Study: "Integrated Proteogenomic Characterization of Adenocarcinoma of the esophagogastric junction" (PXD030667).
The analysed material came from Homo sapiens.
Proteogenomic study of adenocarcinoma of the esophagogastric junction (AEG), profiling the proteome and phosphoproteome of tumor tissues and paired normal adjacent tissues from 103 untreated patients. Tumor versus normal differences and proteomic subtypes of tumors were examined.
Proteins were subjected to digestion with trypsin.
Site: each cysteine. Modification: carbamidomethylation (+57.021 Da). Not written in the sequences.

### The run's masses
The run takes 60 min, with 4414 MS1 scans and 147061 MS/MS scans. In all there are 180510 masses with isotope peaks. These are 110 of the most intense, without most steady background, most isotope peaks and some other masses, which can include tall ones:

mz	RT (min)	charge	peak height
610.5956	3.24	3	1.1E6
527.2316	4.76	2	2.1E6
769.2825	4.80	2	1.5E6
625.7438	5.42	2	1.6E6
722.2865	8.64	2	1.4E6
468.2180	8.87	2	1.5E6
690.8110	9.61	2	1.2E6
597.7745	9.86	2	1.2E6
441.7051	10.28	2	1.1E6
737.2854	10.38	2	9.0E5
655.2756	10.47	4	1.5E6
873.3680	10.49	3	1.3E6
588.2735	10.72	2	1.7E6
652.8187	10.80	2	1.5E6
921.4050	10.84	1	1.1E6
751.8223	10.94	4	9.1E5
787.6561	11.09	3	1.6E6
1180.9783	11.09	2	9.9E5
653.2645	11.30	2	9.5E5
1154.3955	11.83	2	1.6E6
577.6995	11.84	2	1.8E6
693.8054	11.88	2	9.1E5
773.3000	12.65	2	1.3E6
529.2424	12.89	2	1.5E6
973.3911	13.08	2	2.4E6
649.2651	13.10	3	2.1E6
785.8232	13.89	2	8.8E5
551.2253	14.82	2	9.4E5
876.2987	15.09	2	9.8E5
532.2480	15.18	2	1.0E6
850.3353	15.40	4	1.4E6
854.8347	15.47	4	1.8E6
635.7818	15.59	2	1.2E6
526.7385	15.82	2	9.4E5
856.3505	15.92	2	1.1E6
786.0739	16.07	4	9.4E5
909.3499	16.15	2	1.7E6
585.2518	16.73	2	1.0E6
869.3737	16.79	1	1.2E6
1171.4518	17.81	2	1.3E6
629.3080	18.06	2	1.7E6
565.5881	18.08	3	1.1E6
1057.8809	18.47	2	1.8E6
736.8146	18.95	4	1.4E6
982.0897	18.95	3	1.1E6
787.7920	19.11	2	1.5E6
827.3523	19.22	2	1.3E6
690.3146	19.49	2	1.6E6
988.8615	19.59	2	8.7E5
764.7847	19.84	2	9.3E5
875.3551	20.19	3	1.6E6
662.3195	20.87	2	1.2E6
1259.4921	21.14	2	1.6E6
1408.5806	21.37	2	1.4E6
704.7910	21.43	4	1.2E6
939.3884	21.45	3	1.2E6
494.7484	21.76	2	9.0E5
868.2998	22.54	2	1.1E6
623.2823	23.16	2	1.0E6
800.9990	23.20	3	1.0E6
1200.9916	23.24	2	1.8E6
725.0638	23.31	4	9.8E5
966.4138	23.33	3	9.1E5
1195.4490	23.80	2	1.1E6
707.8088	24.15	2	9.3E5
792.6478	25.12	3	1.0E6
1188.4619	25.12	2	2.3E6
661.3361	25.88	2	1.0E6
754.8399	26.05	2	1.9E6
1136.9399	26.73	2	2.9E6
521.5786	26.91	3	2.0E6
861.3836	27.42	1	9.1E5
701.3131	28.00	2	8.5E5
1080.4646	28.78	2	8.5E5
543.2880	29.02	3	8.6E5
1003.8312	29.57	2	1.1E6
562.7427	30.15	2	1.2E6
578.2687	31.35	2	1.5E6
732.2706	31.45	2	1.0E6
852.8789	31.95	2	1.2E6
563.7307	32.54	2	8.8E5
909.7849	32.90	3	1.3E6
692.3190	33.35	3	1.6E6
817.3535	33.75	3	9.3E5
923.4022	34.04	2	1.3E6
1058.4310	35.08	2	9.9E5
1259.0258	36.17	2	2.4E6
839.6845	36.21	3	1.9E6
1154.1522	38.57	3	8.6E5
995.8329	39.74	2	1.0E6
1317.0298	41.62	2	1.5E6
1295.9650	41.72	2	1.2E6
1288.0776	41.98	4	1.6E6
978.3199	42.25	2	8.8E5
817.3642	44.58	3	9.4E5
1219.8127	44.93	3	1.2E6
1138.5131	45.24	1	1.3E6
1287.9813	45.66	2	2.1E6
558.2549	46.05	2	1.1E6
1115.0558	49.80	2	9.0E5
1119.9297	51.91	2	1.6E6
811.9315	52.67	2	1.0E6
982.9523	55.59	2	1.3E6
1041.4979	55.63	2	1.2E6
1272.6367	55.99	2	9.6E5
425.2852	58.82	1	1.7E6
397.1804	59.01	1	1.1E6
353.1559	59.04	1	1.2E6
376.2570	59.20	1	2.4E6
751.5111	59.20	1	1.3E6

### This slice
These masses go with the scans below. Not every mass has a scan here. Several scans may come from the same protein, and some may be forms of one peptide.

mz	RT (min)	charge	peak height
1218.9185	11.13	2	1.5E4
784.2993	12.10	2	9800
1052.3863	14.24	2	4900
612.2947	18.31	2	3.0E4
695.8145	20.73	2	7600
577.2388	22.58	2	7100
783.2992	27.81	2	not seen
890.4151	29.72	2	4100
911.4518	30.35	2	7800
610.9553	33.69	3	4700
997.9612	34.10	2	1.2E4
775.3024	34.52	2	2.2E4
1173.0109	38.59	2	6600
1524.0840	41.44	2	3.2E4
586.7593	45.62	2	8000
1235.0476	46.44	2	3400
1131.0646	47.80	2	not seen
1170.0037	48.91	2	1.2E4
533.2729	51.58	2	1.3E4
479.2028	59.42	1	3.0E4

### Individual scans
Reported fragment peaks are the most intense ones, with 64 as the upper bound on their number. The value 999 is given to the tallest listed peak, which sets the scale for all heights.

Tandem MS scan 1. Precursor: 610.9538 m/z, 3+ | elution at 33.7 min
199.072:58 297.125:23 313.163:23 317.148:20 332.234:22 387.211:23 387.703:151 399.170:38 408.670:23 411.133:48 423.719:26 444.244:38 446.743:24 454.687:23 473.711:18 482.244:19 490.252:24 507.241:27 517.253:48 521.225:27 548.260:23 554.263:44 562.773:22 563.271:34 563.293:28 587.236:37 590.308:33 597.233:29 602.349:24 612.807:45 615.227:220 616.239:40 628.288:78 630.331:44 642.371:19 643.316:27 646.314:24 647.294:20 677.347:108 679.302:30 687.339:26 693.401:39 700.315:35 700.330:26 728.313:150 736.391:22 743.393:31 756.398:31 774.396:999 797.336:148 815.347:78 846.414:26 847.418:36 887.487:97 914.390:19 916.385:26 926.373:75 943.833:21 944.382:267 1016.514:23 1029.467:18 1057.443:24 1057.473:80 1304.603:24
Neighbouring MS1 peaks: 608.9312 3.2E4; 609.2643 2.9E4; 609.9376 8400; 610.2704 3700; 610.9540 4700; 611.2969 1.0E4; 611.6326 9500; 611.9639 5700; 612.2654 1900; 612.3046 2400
Ions assigned:
y3 +GKK: 332.234
y5 +EE: 590.308
y6 +S: 677.347
y7 +P: 774.396
y7++: 387.703
y8 +L: 887.487
y8++: 444.244
y9 +E: 1016.514
b3 +RSS(ph): 411.133
b5 +GF: 615.227
b6 +I: 728.313
b7 +S: 815.347
b8 +E: 944.382
b9 +L: 1057.473
y7-H2O: 756.398
b3-H3PO4: 313.163
b5-H3PO4: 517.253
b6-H3PO4: 630.331
b7-H2O: 797.336
b7-H2O++: 399.170
b8-H3PO4: 846.414
b8-H2O: 926.373
a5: 587.236
a6: 700.315
a8: 916.385
int PSEEGK: 628.288
Best candidate: RSS(ph)GFISELPSEEGKK
Chance of being right: 55%
Close rivals: RS(ph)SGFISELPSEEGKK (confidence 45%)

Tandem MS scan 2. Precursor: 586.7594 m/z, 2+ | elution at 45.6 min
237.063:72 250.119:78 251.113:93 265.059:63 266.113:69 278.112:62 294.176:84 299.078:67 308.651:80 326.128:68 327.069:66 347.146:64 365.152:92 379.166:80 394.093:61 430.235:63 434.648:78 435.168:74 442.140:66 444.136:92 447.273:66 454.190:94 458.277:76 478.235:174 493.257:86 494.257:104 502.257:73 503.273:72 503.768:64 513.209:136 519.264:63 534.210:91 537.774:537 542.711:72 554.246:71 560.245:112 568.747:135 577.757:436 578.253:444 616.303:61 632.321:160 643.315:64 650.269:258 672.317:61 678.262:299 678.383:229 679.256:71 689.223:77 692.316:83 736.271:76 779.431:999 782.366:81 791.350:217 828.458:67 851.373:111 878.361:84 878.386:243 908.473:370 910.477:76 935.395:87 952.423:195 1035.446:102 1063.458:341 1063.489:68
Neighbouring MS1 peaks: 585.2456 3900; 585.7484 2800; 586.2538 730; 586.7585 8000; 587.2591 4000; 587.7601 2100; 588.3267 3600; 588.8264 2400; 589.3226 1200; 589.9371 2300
Ions assigned:
y2 +FK: 294.176
y4 +EA: 494.257
y6 +AL: 678.383
y7 +T: 779.431
y8 +E: 908.473
y9++ +P: 503.273
b2 +S(ph)P: 265.059
b6: 679.256
a2: 237.063
precursor-H3PO4++: 537.774
precursor-H2O++: 577.757
precursor-NH3++: 578.253
Best candidate: S(ph)PETALEAFK
Chance of being right: 99%
Close rivals: n/a

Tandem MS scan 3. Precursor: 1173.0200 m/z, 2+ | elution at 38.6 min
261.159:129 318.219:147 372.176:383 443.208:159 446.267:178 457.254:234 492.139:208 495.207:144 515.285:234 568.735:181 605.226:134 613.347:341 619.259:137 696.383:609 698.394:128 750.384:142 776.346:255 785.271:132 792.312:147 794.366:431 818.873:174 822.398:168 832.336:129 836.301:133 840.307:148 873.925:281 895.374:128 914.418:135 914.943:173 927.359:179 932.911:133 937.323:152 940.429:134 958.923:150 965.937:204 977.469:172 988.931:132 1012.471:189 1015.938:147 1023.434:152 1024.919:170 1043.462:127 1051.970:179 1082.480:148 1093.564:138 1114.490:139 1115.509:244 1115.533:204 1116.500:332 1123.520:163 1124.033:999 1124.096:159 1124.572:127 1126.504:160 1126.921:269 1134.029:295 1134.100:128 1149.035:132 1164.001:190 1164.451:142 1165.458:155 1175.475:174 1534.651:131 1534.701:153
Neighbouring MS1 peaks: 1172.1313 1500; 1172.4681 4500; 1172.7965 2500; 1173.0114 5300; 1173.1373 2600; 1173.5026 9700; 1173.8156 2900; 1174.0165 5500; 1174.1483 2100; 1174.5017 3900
Ions assigned:
y4: 446.267
y14++: 776.346
y18++: 1051.970
y19++ +E: 1116.500
b3 +IEE: 372.176
b5 +IK: 613.347
b6 +T(ph): 794.366
y14-NH3: 1534.651
y18-NH3++: 1043.462
b6-H3PO4: 696.383
b17-H3PO4++: 965.937
precursor-H3PO4++: 1124.033
precursor-H2O++: 1164.001
Best candidate: IEEIKT(ph)PDSFEESQGEEIGK
Chance of being right: 90%
Close rivals: n/a

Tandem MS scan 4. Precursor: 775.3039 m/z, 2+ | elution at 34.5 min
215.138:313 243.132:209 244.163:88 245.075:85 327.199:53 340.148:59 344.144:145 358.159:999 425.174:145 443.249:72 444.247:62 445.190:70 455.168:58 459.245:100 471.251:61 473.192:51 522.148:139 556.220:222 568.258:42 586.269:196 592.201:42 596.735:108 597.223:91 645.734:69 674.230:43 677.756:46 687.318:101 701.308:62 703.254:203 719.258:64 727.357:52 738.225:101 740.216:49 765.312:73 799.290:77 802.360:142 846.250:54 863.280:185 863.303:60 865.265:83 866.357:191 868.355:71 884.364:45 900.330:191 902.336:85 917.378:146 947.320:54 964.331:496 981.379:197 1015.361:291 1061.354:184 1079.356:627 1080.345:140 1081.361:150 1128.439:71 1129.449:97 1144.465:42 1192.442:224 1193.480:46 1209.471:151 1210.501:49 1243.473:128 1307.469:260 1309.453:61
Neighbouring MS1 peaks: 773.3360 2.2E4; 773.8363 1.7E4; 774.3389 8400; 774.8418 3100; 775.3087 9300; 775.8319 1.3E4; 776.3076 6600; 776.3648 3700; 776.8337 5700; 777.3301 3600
Ions assigned:
y2 +PK: 244.163
y3 +T(ph): 425.174
y4 +M: 556.220
y5 +M(ox): 703.254
y6 +C: 863.280
y7 +T: 964.331
y8 +D: 1079.356
y9 +L: 1192.442
y9++: 596.735
y10 +D: 1307.469
b2 +LE: 243.132
b3 +D: 358.159
b4 +L: 471.251
b5 +D: 586.269
b6 +T: 687.318
y3-H3PO4: 327.199
y6-H3PO4: 765.312
y6-CH4SO: 799.290
y6-NH3: 846.250
y7-H3PO4: 866.357
y7-CH4SO: 900.330
y7-NH3: 947.320
y8-H3PO4: 981.379
y8-CH4SO: 1015.361
y8-H2O: 1061.354
y9-CH4SO: 1128.439
y10-CH4SO: 1243.473
y10-NH3++: 645.734
b3-H2O: 340.148
b5-H2O: 568.258
a2: 215.138
a4: 443.249
int ED: 245.075
int DLD: 344.144
int DLDT: 445.190
y9-CH4SO isotope: 1129.449
Best candidate: LEDLDTCM(ox)MT(ph)PK
Chance of being right: 65%
Close rivals: LEDLDTCMM(ox)T(ph)PK (confidence 35%)

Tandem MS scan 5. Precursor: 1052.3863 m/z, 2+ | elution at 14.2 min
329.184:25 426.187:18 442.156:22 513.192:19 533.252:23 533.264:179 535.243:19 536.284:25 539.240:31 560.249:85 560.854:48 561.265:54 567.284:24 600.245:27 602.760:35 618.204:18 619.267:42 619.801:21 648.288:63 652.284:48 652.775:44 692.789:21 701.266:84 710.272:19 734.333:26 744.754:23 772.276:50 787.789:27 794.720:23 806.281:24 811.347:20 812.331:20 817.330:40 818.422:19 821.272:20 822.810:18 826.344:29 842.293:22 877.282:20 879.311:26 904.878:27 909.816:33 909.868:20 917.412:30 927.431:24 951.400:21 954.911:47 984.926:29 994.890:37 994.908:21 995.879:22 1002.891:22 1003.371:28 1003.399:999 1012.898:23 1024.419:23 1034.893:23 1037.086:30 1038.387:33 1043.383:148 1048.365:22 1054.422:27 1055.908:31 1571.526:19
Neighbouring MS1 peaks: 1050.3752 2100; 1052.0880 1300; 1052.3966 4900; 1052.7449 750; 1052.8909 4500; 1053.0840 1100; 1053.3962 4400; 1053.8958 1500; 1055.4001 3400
Ions assigned:
y5: 533.264
y6 +D: 648.288
y10++: 560.249
y12++ +S(ph)D: 701.266
y15++ +AGD: 822.810
b15: 1571.526
y12-H3PO4++: 652.284
y16-H3PO4++: 817.330
b5-H2O: 442.156
b6-H2O: 513.192
b9-H3PO4: 772.276
b16-NH3++: 821.272
precursor-H3PO4++: 1003.399
precursor-H2O++: 1043.383
Best candidate: (pyro)-QSSSSAGDS(ph)DGEREDSAAER
Chance of being right: 90%
Close rivals: n/a

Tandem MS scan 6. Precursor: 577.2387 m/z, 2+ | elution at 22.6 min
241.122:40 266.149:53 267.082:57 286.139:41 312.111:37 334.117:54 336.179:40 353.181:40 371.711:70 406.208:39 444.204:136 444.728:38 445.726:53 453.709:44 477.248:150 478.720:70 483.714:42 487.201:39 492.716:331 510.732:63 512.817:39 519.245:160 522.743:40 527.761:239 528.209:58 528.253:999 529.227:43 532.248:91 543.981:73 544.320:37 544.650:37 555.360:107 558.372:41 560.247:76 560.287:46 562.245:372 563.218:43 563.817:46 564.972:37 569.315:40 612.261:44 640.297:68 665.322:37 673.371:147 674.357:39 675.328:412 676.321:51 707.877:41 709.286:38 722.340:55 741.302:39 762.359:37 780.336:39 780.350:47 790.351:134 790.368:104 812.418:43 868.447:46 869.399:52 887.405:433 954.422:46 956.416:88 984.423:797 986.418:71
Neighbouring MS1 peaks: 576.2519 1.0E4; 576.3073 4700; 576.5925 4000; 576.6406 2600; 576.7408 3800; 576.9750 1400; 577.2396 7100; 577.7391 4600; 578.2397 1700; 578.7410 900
Ions assigned:
y5: 562.245
y6 +L: 675.328
y7 +D: 790.351
y8 +P: 887.405
y8++: 444.204
y8-H2O: 869.399
y9-H3PO4: 956.416
y9-H3PO4++: 478.720
b3-H3PO4: 266.149
b7-H3PO4: 665.322
b8-H3PO4: 780.350
precursor-H3PO4++: 528.253
int DLG: 286.139
int PDLGND: 612.261
Best candidate: VS(ph)PDLGNDEK
Chance of being right: 99%
Close rivals: n/a

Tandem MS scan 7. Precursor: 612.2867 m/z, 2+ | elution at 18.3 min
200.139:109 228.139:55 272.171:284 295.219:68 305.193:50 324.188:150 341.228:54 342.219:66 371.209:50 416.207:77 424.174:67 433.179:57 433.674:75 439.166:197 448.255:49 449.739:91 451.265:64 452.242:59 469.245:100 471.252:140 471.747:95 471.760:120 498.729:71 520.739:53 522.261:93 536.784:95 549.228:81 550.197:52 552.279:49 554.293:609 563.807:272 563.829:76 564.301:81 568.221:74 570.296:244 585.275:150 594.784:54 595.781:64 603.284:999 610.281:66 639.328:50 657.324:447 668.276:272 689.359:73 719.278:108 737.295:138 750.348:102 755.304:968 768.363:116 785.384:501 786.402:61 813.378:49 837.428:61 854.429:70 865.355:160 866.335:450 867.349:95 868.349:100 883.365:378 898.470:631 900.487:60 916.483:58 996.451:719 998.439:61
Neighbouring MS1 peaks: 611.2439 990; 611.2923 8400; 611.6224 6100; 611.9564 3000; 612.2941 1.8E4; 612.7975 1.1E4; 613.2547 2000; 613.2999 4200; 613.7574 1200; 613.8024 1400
Ions assigned:
y2 +PR: 272.171
y3 +S(ph): 439.166
y5 +TQ: 668.276
y6 +S: 755.304
y7 +Q: 883.365
y8 +L: 996.451
y8++: 498.729
y4-NH3: 550.197
y5-H3PO4: 570.296
y6-H3PO4: 657.324
y6-H2O: 737.295
y7-H3PO4: 785.384
y7-H2O: 865.355
y7-NH3: 866.335
y7-H2O++: 433.179
y7-NH3++: 433.674
y8-H3PO4: 898.470
y8-H3PO4++: 449.739
b3-NH3: 324.188
b4-H2O: 451.265
b8-H3PO4: 854.429
a2: 200.139
precursor-H2O++: 603.284
Best candidate: QVLQSTQS(ph)PR
Chance of being right: 99%
Close rivals: n/a

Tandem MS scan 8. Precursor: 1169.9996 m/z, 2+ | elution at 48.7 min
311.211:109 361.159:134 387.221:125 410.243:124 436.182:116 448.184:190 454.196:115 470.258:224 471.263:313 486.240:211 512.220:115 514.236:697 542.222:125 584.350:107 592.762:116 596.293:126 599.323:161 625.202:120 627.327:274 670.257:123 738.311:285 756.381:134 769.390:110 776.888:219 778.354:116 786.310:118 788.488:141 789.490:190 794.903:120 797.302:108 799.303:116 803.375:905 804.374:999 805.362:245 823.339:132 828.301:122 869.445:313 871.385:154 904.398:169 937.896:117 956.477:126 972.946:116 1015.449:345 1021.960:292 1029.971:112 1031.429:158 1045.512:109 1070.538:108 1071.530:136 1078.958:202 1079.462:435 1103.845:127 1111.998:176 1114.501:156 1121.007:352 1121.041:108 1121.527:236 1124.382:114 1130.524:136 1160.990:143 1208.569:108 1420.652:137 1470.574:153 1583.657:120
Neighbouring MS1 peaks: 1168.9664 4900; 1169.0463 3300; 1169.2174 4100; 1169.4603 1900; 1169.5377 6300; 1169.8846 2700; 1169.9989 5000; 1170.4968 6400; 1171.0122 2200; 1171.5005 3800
Ions assigned:
y7: 803.375
y9 +PD: 1015.449
y13: 1470.574
y14 +L: 1583.657
y19++: 1078.958
y20++ +A: 1114.501
b5: 514.236
b6 +I: 627.327
b7 +E: 756.381
b8 +L: 869.445
b9 +S: 956.477
b10 +N: 1070.538
y16-H2O++: 904.398
y19-H3PO4++: 1029.971
precursor-H3PO4++: 1121.007
precursor-H2O++: 1160.990
int PDPMA: 512.220
y19++ isotope: 1079.462
Best candidate: (pyro)-QAPPHIELSNSS(ph)PDPMAEAER
Chance of being right: 75%
Close rivals: (pyro)-QAPPHIELSNS(ph)SPDPMAEAER (confidence 25%)

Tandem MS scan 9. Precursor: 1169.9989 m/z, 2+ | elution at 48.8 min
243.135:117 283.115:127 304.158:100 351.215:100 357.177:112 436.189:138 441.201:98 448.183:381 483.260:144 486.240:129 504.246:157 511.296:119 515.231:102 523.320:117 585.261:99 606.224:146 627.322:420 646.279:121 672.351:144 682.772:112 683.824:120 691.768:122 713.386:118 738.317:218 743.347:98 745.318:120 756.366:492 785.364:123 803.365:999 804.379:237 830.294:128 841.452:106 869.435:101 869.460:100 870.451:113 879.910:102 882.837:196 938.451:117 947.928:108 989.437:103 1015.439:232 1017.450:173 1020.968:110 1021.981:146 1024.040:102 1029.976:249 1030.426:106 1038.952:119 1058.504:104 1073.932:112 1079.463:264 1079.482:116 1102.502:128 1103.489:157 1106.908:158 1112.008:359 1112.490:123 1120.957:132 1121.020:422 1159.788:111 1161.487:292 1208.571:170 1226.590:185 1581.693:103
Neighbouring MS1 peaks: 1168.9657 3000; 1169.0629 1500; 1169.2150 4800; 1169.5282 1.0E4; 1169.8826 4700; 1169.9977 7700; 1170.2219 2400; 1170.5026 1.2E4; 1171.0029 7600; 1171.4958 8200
Ions assigned:
y2 +ER: 304.158
y4 +EA: 504.246
y7 +PMA: 803.365
y9 +PD: 1015.439
y18++: 1030.426
b6: 627.322
b7 +E: 756.366
b8 +L: 869.460
y4-H2O: 486.240
y7-H2O: 785.364
y14-H3PO4++: 743.347
y19-H3PO4++: 1029.976
b9-H2O: 938.451
b12-H3PO4: 1226.590
b20-H2O++: 1073.932
a8: 841.452
precursor-H3PO4++: 1121.020
precursor-NH3++: 1161.487
Best candidate: (pyro)-QAPPHIELSNSS(ph)PDPMAEAER
Chance of being right: 65%
Close rivals: (pyro)-QAPPHIELS(ph)NSSPDPMAEAER (confidence 15%); (pyro)-QAPPHIELSNS(ph)SPDPMAEAER (confidence 10%)

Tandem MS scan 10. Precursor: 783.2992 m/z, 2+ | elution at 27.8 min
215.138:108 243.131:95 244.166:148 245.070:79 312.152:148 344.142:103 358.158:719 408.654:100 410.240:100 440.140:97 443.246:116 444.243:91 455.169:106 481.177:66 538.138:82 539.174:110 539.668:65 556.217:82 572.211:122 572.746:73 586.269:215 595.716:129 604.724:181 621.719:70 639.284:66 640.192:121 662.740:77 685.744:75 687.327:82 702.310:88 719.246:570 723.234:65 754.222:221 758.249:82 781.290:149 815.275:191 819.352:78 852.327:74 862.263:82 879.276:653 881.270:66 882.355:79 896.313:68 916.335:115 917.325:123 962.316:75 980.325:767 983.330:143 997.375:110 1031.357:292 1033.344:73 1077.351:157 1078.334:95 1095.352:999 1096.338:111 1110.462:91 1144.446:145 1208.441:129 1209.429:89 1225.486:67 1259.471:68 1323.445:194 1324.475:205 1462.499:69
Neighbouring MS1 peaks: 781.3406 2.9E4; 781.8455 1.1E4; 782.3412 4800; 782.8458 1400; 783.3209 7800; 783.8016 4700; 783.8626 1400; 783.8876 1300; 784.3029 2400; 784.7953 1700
Ions assigned:
y2 +PK: 244.166
y4 +M(ox)T(ph): 572.211
y5 +M(ox): 719.246
y6 +C: 879.276
y6++: 440.140
y7 +T: 980.325
y8 +D: 1095.352
y9 +L: 1208.441
y9++: 604.724
y10 +D: 1323.445
b2 +LE: 243.131
b3 +D: 358.158
b5 +LD: 586.269
b6 +T: 687.327
y6-H3PO4: 781.290
y6-CH4SO: 815.275
y6-NH3: 862.263
y7-H3PO4: 882.355
y7-H2O: 962.316
y8-H3PO4: 997.375
y8-CH4SO: 1031.357
y8-H2O: 1077.351
y8-NH3: 1078.334
y8-H2O++: 539.174
y8-NH3++: 539.668
y9-H3PO4: 1110.462
y9-H2O++: 595.716
y10-H3PO4: 1225.486
a2: 215.138
int DLD: 344.142
Best candidate: LEDLDTCM(ox)M(ox)T(ph)PK
Chance of being right: 99%
Close rivals: n/a

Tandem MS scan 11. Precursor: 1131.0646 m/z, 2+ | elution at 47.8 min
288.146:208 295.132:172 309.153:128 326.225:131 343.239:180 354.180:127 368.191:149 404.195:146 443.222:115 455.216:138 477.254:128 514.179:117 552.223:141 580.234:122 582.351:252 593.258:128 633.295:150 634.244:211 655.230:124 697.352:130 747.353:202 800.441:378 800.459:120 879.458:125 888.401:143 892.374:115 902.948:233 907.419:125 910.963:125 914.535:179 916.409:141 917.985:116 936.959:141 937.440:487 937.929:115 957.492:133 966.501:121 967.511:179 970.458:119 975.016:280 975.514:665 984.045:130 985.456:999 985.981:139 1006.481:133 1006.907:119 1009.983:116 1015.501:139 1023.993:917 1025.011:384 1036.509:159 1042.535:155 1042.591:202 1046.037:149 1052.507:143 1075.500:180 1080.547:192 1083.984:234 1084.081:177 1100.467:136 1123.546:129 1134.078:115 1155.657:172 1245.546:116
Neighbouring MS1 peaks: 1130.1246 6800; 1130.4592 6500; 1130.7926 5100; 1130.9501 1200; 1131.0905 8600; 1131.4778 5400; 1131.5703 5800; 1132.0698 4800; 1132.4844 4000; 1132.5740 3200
Ions assigned:
y3 +PVK: 343.239
y7: 800.459
y9 +EL: 1042.591
y10 +I: 1155.657
y17++: 1023.993
y18++ +L: 1080.547
b6: 697.352
y5-H2O: 582.351
y15-NH3++: 902.948
y17-H3PO4++: 975.016
y17-NH3++: 1015.501
b8-H3PO4: 879.458
b16-H3PO4++: 910.963
int PQQ: 354.180
Best candidate: TLPQQES(ph)LEIELAEEKPVK
Chance of being right: 90%
Close rivals: n/a

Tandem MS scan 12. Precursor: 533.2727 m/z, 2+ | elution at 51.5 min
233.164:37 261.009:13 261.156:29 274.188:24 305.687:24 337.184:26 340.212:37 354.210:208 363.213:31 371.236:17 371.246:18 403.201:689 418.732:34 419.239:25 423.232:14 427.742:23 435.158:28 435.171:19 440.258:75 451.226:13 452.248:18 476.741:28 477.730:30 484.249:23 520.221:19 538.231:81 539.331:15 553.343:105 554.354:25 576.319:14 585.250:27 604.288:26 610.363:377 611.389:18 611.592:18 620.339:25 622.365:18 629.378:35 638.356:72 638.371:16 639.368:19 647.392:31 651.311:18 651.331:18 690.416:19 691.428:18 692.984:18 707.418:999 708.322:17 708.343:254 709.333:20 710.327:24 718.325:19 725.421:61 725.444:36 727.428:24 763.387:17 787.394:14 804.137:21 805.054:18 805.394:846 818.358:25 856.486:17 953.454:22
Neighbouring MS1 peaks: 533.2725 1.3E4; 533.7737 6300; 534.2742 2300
Ions assigned:
y2 +VR: 274.188
y3 +P: 371.236
y4 +S(ph): 538.231
y5 +L: 651.331
y6 +G: 708.343
y7 +P: 805.394
y7++: 403.201
y8++ +F: 476.741
b2 +IF: 261.156
y3-NH3: 354.210
y4-H3PO4: 440.258
y4-H2O: 520.221
y5-H3PO4: 553.343
y6-H3PO4: 610.363
y6-H3PO4++: 305.687
y7-H3PO4: 707.418
y7-H2O: 787.394
y8-H3PO4++: 427.742
a2: 233.164
Best candidate: IFPGLS(ph)PVR
Chance of being right: 99%
Close rivals: n/a

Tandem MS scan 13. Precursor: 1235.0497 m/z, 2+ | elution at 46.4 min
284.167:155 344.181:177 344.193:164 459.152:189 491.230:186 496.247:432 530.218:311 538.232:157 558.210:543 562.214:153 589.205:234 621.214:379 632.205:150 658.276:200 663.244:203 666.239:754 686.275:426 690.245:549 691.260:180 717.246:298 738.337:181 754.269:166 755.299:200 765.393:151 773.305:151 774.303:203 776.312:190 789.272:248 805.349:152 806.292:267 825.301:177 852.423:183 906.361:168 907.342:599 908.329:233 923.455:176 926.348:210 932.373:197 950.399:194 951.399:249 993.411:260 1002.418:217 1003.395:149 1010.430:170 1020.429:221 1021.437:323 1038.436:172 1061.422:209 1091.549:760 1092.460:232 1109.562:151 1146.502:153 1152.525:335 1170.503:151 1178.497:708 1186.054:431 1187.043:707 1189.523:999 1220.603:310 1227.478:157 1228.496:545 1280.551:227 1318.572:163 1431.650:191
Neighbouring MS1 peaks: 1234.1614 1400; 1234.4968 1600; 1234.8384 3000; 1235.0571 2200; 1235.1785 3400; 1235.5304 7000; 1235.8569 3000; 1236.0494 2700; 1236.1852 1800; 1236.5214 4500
Ions assigned:
y2 +HK: 284.167
y4 +PD: 496.247
y5 +S(ph): 663.244
y8 +SSL: 950.399
y9 +A: 1021.437
y10 +A: 1092.460
y11 +P: 1189.523
y12 +E: 1318.572
y13 +L: 1431.650
b6: 666.239
b10: 1038.436
b12 +LE: 1280.551
y7-H3PO4: 765.393
y8-H3PO4: 852.423
y8-H2O: 932.373
y9-H3PO4: 923.455
y11-H3PO4: 1091.549
y12-H3PO4: 1220.603
b8-H2O: 806.292
b9-H2O: 907.342
b9-NH3: 908.329
b10-H2O: 1020.429
precursor-H3PO4++: 1186.054
Best candidate: SEGDNYSATLLEPAASSLS(ph)PDHK
Chance of being right: 98%
Close rivals: n/a

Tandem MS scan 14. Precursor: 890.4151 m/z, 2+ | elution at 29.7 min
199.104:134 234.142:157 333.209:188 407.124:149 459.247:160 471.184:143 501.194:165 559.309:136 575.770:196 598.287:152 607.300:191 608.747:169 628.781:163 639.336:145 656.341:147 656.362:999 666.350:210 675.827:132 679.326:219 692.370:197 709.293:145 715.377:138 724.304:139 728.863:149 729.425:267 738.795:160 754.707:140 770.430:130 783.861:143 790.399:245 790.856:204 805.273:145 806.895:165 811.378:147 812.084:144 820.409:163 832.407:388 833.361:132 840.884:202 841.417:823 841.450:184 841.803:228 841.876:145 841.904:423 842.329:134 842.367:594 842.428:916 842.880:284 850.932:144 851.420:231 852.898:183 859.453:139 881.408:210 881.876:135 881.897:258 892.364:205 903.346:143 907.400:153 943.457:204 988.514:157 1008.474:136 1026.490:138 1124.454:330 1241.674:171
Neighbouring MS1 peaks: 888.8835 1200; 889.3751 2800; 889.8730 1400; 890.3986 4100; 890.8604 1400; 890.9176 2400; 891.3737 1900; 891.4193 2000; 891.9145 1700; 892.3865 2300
Ions assigned:
y2 +SK: 234.142
y3 +V: 333.209
y5 +PE: 559.309
y6 +P: 656.362
y11++: 675.827
y13++ +SE: 783.861
b8: 943.457
b9 +T(ph): 1124.454
b12++ +PPE: 724.304
y6-NH3: 639.336
b9-H3PO4: 1026.490
precursor-H3PO4++: 841.417
precursor-H2O++: 881.408
precursor-NH3++: 881.897
Best candidate: NVSEELDRT(ph)PPEVSK
Chance of being right: 75%
Close rivals: NVS(ph)EELDRTPPEVSK (confidence 15%)

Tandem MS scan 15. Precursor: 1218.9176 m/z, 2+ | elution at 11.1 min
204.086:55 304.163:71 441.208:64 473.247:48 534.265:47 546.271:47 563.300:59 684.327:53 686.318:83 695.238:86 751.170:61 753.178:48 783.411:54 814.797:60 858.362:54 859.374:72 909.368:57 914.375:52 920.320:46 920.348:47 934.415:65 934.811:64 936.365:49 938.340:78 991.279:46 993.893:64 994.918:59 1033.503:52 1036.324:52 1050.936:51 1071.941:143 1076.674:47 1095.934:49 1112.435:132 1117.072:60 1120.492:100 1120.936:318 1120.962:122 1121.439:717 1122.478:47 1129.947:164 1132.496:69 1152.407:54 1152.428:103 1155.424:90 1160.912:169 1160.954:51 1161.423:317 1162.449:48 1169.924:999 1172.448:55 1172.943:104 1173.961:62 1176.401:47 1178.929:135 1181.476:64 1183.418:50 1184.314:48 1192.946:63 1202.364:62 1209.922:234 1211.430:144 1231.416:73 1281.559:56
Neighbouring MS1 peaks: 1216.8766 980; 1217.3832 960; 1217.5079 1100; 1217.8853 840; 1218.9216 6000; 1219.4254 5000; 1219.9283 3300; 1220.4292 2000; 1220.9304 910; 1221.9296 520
Ions assigned: no assignments
Best candidate: no reliable match

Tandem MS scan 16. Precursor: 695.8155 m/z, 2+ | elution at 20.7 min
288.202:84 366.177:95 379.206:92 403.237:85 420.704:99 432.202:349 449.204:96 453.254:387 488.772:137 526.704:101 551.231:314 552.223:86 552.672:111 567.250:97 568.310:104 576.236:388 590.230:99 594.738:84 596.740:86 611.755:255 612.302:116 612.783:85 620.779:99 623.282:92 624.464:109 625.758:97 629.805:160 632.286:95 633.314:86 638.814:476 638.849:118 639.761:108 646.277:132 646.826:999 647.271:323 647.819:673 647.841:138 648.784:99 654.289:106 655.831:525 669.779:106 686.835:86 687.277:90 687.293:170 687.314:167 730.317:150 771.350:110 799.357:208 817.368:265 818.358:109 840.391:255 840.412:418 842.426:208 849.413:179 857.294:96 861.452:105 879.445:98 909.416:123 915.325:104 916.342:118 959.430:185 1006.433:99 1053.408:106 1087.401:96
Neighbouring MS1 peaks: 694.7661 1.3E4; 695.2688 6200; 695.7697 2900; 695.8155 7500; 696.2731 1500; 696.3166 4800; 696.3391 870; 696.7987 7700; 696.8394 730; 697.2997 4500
Ions assigned:
y3 +CPR: 432.202
y7++: 420.704
b5: 551.231
b9: 959.430
y8-H3PO4: 909.416
b5-H3PO4: 453.254
b9-H3PO4: 861.452
precursor-H3PO4++: 646.826
Best candidate: GAVRS(ph)PPVDCPR
Chance of being right: 90%
Close rivals: n/a

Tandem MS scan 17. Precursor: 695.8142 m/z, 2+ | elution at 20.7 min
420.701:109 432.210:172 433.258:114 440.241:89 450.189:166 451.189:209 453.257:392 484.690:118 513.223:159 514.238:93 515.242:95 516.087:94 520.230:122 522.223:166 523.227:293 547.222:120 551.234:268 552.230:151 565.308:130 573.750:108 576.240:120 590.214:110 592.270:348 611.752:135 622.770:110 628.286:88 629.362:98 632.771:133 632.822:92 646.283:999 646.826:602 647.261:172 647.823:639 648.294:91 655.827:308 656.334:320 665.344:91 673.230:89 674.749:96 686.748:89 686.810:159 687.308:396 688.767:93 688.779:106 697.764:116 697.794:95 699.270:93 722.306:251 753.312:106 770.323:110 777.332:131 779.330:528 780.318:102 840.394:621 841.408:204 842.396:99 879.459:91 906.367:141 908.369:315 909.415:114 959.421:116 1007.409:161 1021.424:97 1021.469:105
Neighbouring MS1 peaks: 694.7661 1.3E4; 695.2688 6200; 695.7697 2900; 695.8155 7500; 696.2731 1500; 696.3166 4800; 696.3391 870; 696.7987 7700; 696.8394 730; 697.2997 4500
The same precursor as scan 16 and at about the same time. Shared peaks include scan 16's b5, b9, y3 and y7++.
Ions assigned:
y3 +CPR: 432.210
y4 +D: 547.222
y5 +V: 646.283
y7 +PP: 840.394
y7++: 420.701
y8 +S(ph): 1007.409
b5: 551.234
b6 +P: 648.294
b9 +PVD: 959.421
y5-H2O: 628.286
y8-H3PO4: 909.415
y9-NH3++: 573.750
y10-H2O++: 622.770
b5-H3PO4: 453.257
b10-H3PO4: 1021.469
precursor-H3PO4++: 646.826
precursor-H2O++: 686.810
precursor-NH3++: 687.308
Best candidate: GAVRS(ph)PPVDCPR
Chance of being right: 99%
Close rivals: n/a

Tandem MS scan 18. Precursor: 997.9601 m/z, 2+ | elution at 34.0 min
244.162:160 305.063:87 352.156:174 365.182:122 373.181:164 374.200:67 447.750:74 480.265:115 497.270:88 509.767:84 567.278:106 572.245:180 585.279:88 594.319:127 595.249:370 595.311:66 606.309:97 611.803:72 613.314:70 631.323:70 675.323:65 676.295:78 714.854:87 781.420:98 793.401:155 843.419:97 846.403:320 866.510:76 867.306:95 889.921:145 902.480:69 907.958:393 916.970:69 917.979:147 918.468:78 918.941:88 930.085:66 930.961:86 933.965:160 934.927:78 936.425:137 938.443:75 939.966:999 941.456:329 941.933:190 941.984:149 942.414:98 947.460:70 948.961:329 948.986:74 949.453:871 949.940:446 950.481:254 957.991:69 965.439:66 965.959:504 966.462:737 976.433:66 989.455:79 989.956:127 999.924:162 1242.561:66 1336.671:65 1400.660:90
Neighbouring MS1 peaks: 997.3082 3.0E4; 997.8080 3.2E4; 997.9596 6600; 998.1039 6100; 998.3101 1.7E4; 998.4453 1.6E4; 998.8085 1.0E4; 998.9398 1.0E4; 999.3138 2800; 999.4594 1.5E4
Ions assigned:
y2 +PK: 244.162
y5 +PSS(ph): 595.249
y15++: 889.921
b3 +SER: 373.181
b5 +PP: 567.278
b7 +TI: 781.420
b8++ +L: 447.750
b12: 1400.660
y5-H3PO4: 497.270
b12-CH4SO: 1336.671
precursor-H3PO4++: 948.961
precursor-CH4SO++: 965.959
precursor-NH3++: 989.455
precursor-CH4SO++ isotope: 966.462
precursor-NH3++ isotope: 989.956
Best candidate: SERPPTILM(ox)TEEPSS(ph)PK
Chance of being right: 75%
Close rivals: SERPPTILM(ox)TEEPS(ph)SPK (confidence 15%)

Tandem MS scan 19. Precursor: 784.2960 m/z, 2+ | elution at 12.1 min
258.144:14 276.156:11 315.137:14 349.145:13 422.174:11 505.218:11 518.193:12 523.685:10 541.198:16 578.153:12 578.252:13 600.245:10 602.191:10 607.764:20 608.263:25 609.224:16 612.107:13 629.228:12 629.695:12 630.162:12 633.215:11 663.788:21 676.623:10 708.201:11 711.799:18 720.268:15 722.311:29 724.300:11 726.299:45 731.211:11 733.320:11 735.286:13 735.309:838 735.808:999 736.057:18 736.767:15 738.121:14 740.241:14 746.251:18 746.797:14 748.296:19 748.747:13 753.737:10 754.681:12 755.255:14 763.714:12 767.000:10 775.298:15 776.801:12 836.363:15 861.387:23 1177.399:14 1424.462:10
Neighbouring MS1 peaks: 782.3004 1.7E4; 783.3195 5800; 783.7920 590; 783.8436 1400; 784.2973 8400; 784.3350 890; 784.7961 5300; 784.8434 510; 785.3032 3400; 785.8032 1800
Ions assigned:
y2 +EK: 276.156
y5 +GGD: 505.218
y7 +NE: 748.296
y8 +L: 861.387
y11++ +SHE: 607.764
b5: 578.153
b11: 1177.399
y2-H2O: 258.144
b6-H3PO4: 609.224
b7-H3PO4: 722.311
b8-H3PO4: 836.363
precursor-H3PO4++: 735.309
precursor-H2O++: 775.298
y11++ isotope: 608.263
precursor-H3PO4++ isotope: 735.808
Best candidate: GS(ph)ESHELNEGGDEK
Chance of being right: 75%
Close rivals: GSES(ph)HELNEGGDEK (confidence 25%)

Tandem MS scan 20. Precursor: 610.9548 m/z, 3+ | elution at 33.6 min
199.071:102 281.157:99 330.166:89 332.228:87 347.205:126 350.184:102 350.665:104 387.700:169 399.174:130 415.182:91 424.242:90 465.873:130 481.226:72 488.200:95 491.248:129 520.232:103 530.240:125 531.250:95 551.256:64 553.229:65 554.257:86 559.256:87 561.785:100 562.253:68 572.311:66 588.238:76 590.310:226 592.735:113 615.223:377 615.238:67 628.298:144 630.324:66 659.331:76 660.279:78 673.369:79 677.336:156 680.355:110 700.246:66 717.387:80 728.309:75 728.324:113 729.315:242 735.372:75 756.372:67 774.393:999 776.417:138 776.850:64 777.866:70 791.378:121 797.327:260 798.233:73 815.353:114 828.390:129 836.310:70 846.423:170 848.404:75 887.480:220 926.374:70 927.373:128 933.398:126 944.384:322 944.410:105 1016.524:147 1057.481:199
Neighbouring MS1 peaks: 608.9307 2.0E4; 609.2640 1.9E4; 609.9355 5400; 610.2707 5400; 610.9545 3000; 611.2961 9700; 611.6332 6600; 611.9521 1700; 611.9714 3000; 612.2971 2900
Ions assigned:
y3 +GKK: 332.228
y5 +EE: 590.310
y6 +S: 677.336
y7 +P: 774.393
y7++: 387.700
y8 +L: 887.480
y9 +E: 1016.524
b5: 615.223
b6 +I: 728.309
b7 +S: 815.353
b8 +E: 944.384
b9 +L: 1057.481
y5-H2O: 572.311
y6-H2O: 659.331
y6-H2O++: 330.166
b6-H3PO4: 630.324
b7-H2O: 797.327
b7-H2O++: 399.174
b8-H3PO4: 846.423
b8-H2O: 926.374
b8-NH3: 927.373
b9-H2O++: 520.232
Best candidate: RSS(ph)GFISELPSEEGKK
Chance of being right: 50%
Close rivals: RS(ph)SGFISELPSEEGKK (confidence 45%)

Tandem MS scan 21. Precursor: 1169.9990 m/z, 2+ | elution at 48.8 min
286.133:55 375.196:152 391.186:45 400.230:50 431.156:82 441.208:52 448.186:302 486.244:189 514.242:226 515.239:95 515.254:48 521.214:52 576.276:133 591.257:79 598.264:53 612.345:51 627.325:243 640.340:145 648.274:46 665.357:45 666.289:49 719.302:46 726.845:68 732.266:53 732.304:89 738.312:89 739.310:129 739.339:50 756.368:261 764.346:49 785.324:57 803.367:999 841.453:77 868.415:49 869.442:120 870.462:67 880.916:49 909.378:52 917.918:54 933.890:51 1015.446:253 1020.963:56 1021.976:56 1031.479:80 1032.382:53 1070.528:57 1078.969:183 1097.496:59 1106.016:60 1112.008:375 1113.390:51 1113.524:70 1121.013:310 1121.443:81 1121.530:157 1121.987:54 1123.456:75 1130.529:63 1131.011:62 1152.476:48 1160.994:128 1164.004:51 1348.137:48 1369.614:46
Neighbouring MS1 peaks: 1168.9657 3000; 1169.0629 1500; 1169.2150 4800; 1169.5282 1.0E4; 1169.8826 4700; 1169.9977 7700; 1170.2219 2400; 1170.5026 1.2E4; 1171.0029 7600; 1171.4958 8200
Ions assigned:
y3 +AER: 375.196
y7: 803.367
y9 +PD: 1015.446
y19++: 1078.969
b5: 514.242
b6 +I: 627.325
b7 +E: 756.368
b8 +L: 869.442
b10 +SN: 1070.528
b7-NH3: 739.339
b17-H2O++: 909.378
a5: 486.244
a8: 841.453
precursor-H3PO4++: 1121.013
precursor-H2O++: 1160.994
Best candidate: (pyro)-QAPPHIELSNSS(ph)PDPMAEAER
Chance of being right: 70%
Close rivals: (pyro)-QAPPHIELSNS(ph)SPDPMAEAER (confidence 15%); anything else (confidence 15%)

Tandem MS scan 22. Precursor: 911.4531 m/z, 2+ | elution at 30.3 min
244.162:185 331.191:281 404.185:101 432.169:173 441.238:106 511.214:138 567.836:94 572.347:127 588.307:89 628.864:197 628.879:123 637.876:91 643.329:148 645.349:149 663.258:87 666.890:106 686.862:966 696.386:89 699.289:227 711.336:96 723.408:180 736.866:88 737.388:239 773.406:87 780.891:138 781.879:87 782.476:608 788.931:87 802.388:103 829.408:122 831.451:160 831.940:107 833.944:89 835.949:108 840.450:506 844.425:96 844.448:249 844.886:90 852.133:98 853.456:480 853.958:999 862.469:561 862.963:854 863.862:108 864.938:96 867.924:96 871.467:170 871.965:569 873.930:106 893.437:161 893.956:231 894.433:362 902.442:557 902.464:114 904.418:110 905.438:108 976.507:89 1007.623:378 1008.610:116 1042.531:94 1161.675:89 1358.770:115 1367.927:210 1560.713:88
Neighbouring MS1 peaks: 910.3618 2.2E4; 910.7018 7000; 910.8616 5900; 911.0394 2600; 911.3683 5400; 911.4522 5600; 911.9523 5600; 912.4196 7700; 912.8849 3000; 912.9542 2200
Ions assigned:
y2 +PK: 244.162
y3 +S: 331.191
y5 +LQ: 572.347
y7 +PL: 782.476
y9 +PK: 1007.623
y12++ +PTS(ph): 686.862
y13++ +T: 737.388
y14++ +S: 780.891
y16++ +SS: 867.924
y4-H2O: 441.238
y12-H3PO4++: 637.876
b5-H2O: 432.169
b15-H2O: 1560.713
b16-H2O++: 829.408
precursor-H3PO4++: 862.469
precursor-H2O++: 902.442
Best candidate: SSSSTPTS(ph)PKPLLQSPK
Chance of being right: 90%
Close rivals: SSSSTPT(ph)SPKPLLQSPK (confidence 10%)

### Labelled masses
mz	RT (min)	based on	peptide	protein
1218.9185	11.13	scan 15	unknown	-
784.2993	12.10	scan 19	GS(ph)ESHELNEGGDEK (site uncertain)	CARMIL1
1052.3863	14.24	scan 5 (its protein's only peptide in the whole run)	(pyro)-QSSSSAGDS(ph)DGEREDSAAER	NAA38 (rests on one peptide)
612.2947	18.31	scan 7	QVLQSTQS(ph)PR	PALM2AKAP2
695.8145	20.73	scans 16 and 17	GAVRS(ph)PPVDCPR	CARMIL1
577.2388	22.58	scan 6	VS(ph)PDLGNDEK	FMN1
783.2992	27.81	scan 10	LEDLDTCM(ox)M(ox)T(ph)PK	CARMIL1
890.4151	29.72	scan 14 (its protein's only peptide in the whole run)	NVSEELDRT(ph)PPEVSK (site uncertain)	SF3B3 (rests on one peptide)
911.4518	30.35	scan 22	SSSSTPTS(ph)PKPLLQSPK (site uncertain)	CARMIL1
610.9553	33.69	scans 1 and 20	RSS(ph)GFISELPSEEGKK (site uncertain)	CARMIL1
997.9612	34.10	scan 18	SERPPTILM(ox)TEEPSS(ph)PK (site uncertain)	CARMIL1
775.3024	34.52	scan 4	LEDLDTCM(ox)MT(ph)PK (site uncertain)	CARMIL1
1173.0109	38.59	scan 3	IEEIKT(ph)PDSFEESQGEEIGK	CARMIL1
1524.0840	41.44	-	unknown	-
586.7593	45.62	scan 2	S(ph)PETALEAFK	FMN1
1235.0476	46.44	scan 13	SEGDNYSATLLEPAASSLS(ph)PDHK	PALM2AKAP2
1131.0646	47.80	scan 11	TLPQQES(ph)LEIELAEEKPVK	CARMIL1
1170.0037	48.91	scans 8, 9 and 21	(pyro)-QAPPHIELSNSS(ph)PDPMAEAER (site uncertain)	PALM2AKAP2
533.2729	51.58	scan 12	IFPGLS(ph)PVR	CARMIL1
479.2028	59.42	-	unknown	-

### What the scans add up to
- Scans 1, 3, 4, 10, 11, 12, 16, 17, 18, 19, 20 and 22: 9 peptides of F-actin-uncapping protein LRRC16A (CARMIL1, Q5VZK9). These scans cover residues 117-125, 874-892, 907-918, 966-981, 1046-1059, 1080-1108, 1123-1142 and 1247-1263 of its 1371 residues.
- Scans 2 and 6: 2 peptides of Isoform 3 of Formin-1 (FMN1, Q68DA7-3). These scans cover residues 87-96 and 397-406 of its 503 residues.
- Scans 7, 8, 9, 13 and 21: 3 peptides of PALM2-AKAP2 fusion protein (PALM2AKAP2, Q9Y2D5). These scans cover residues 208-230, 341-361 and 972-981 of its 1103 residues.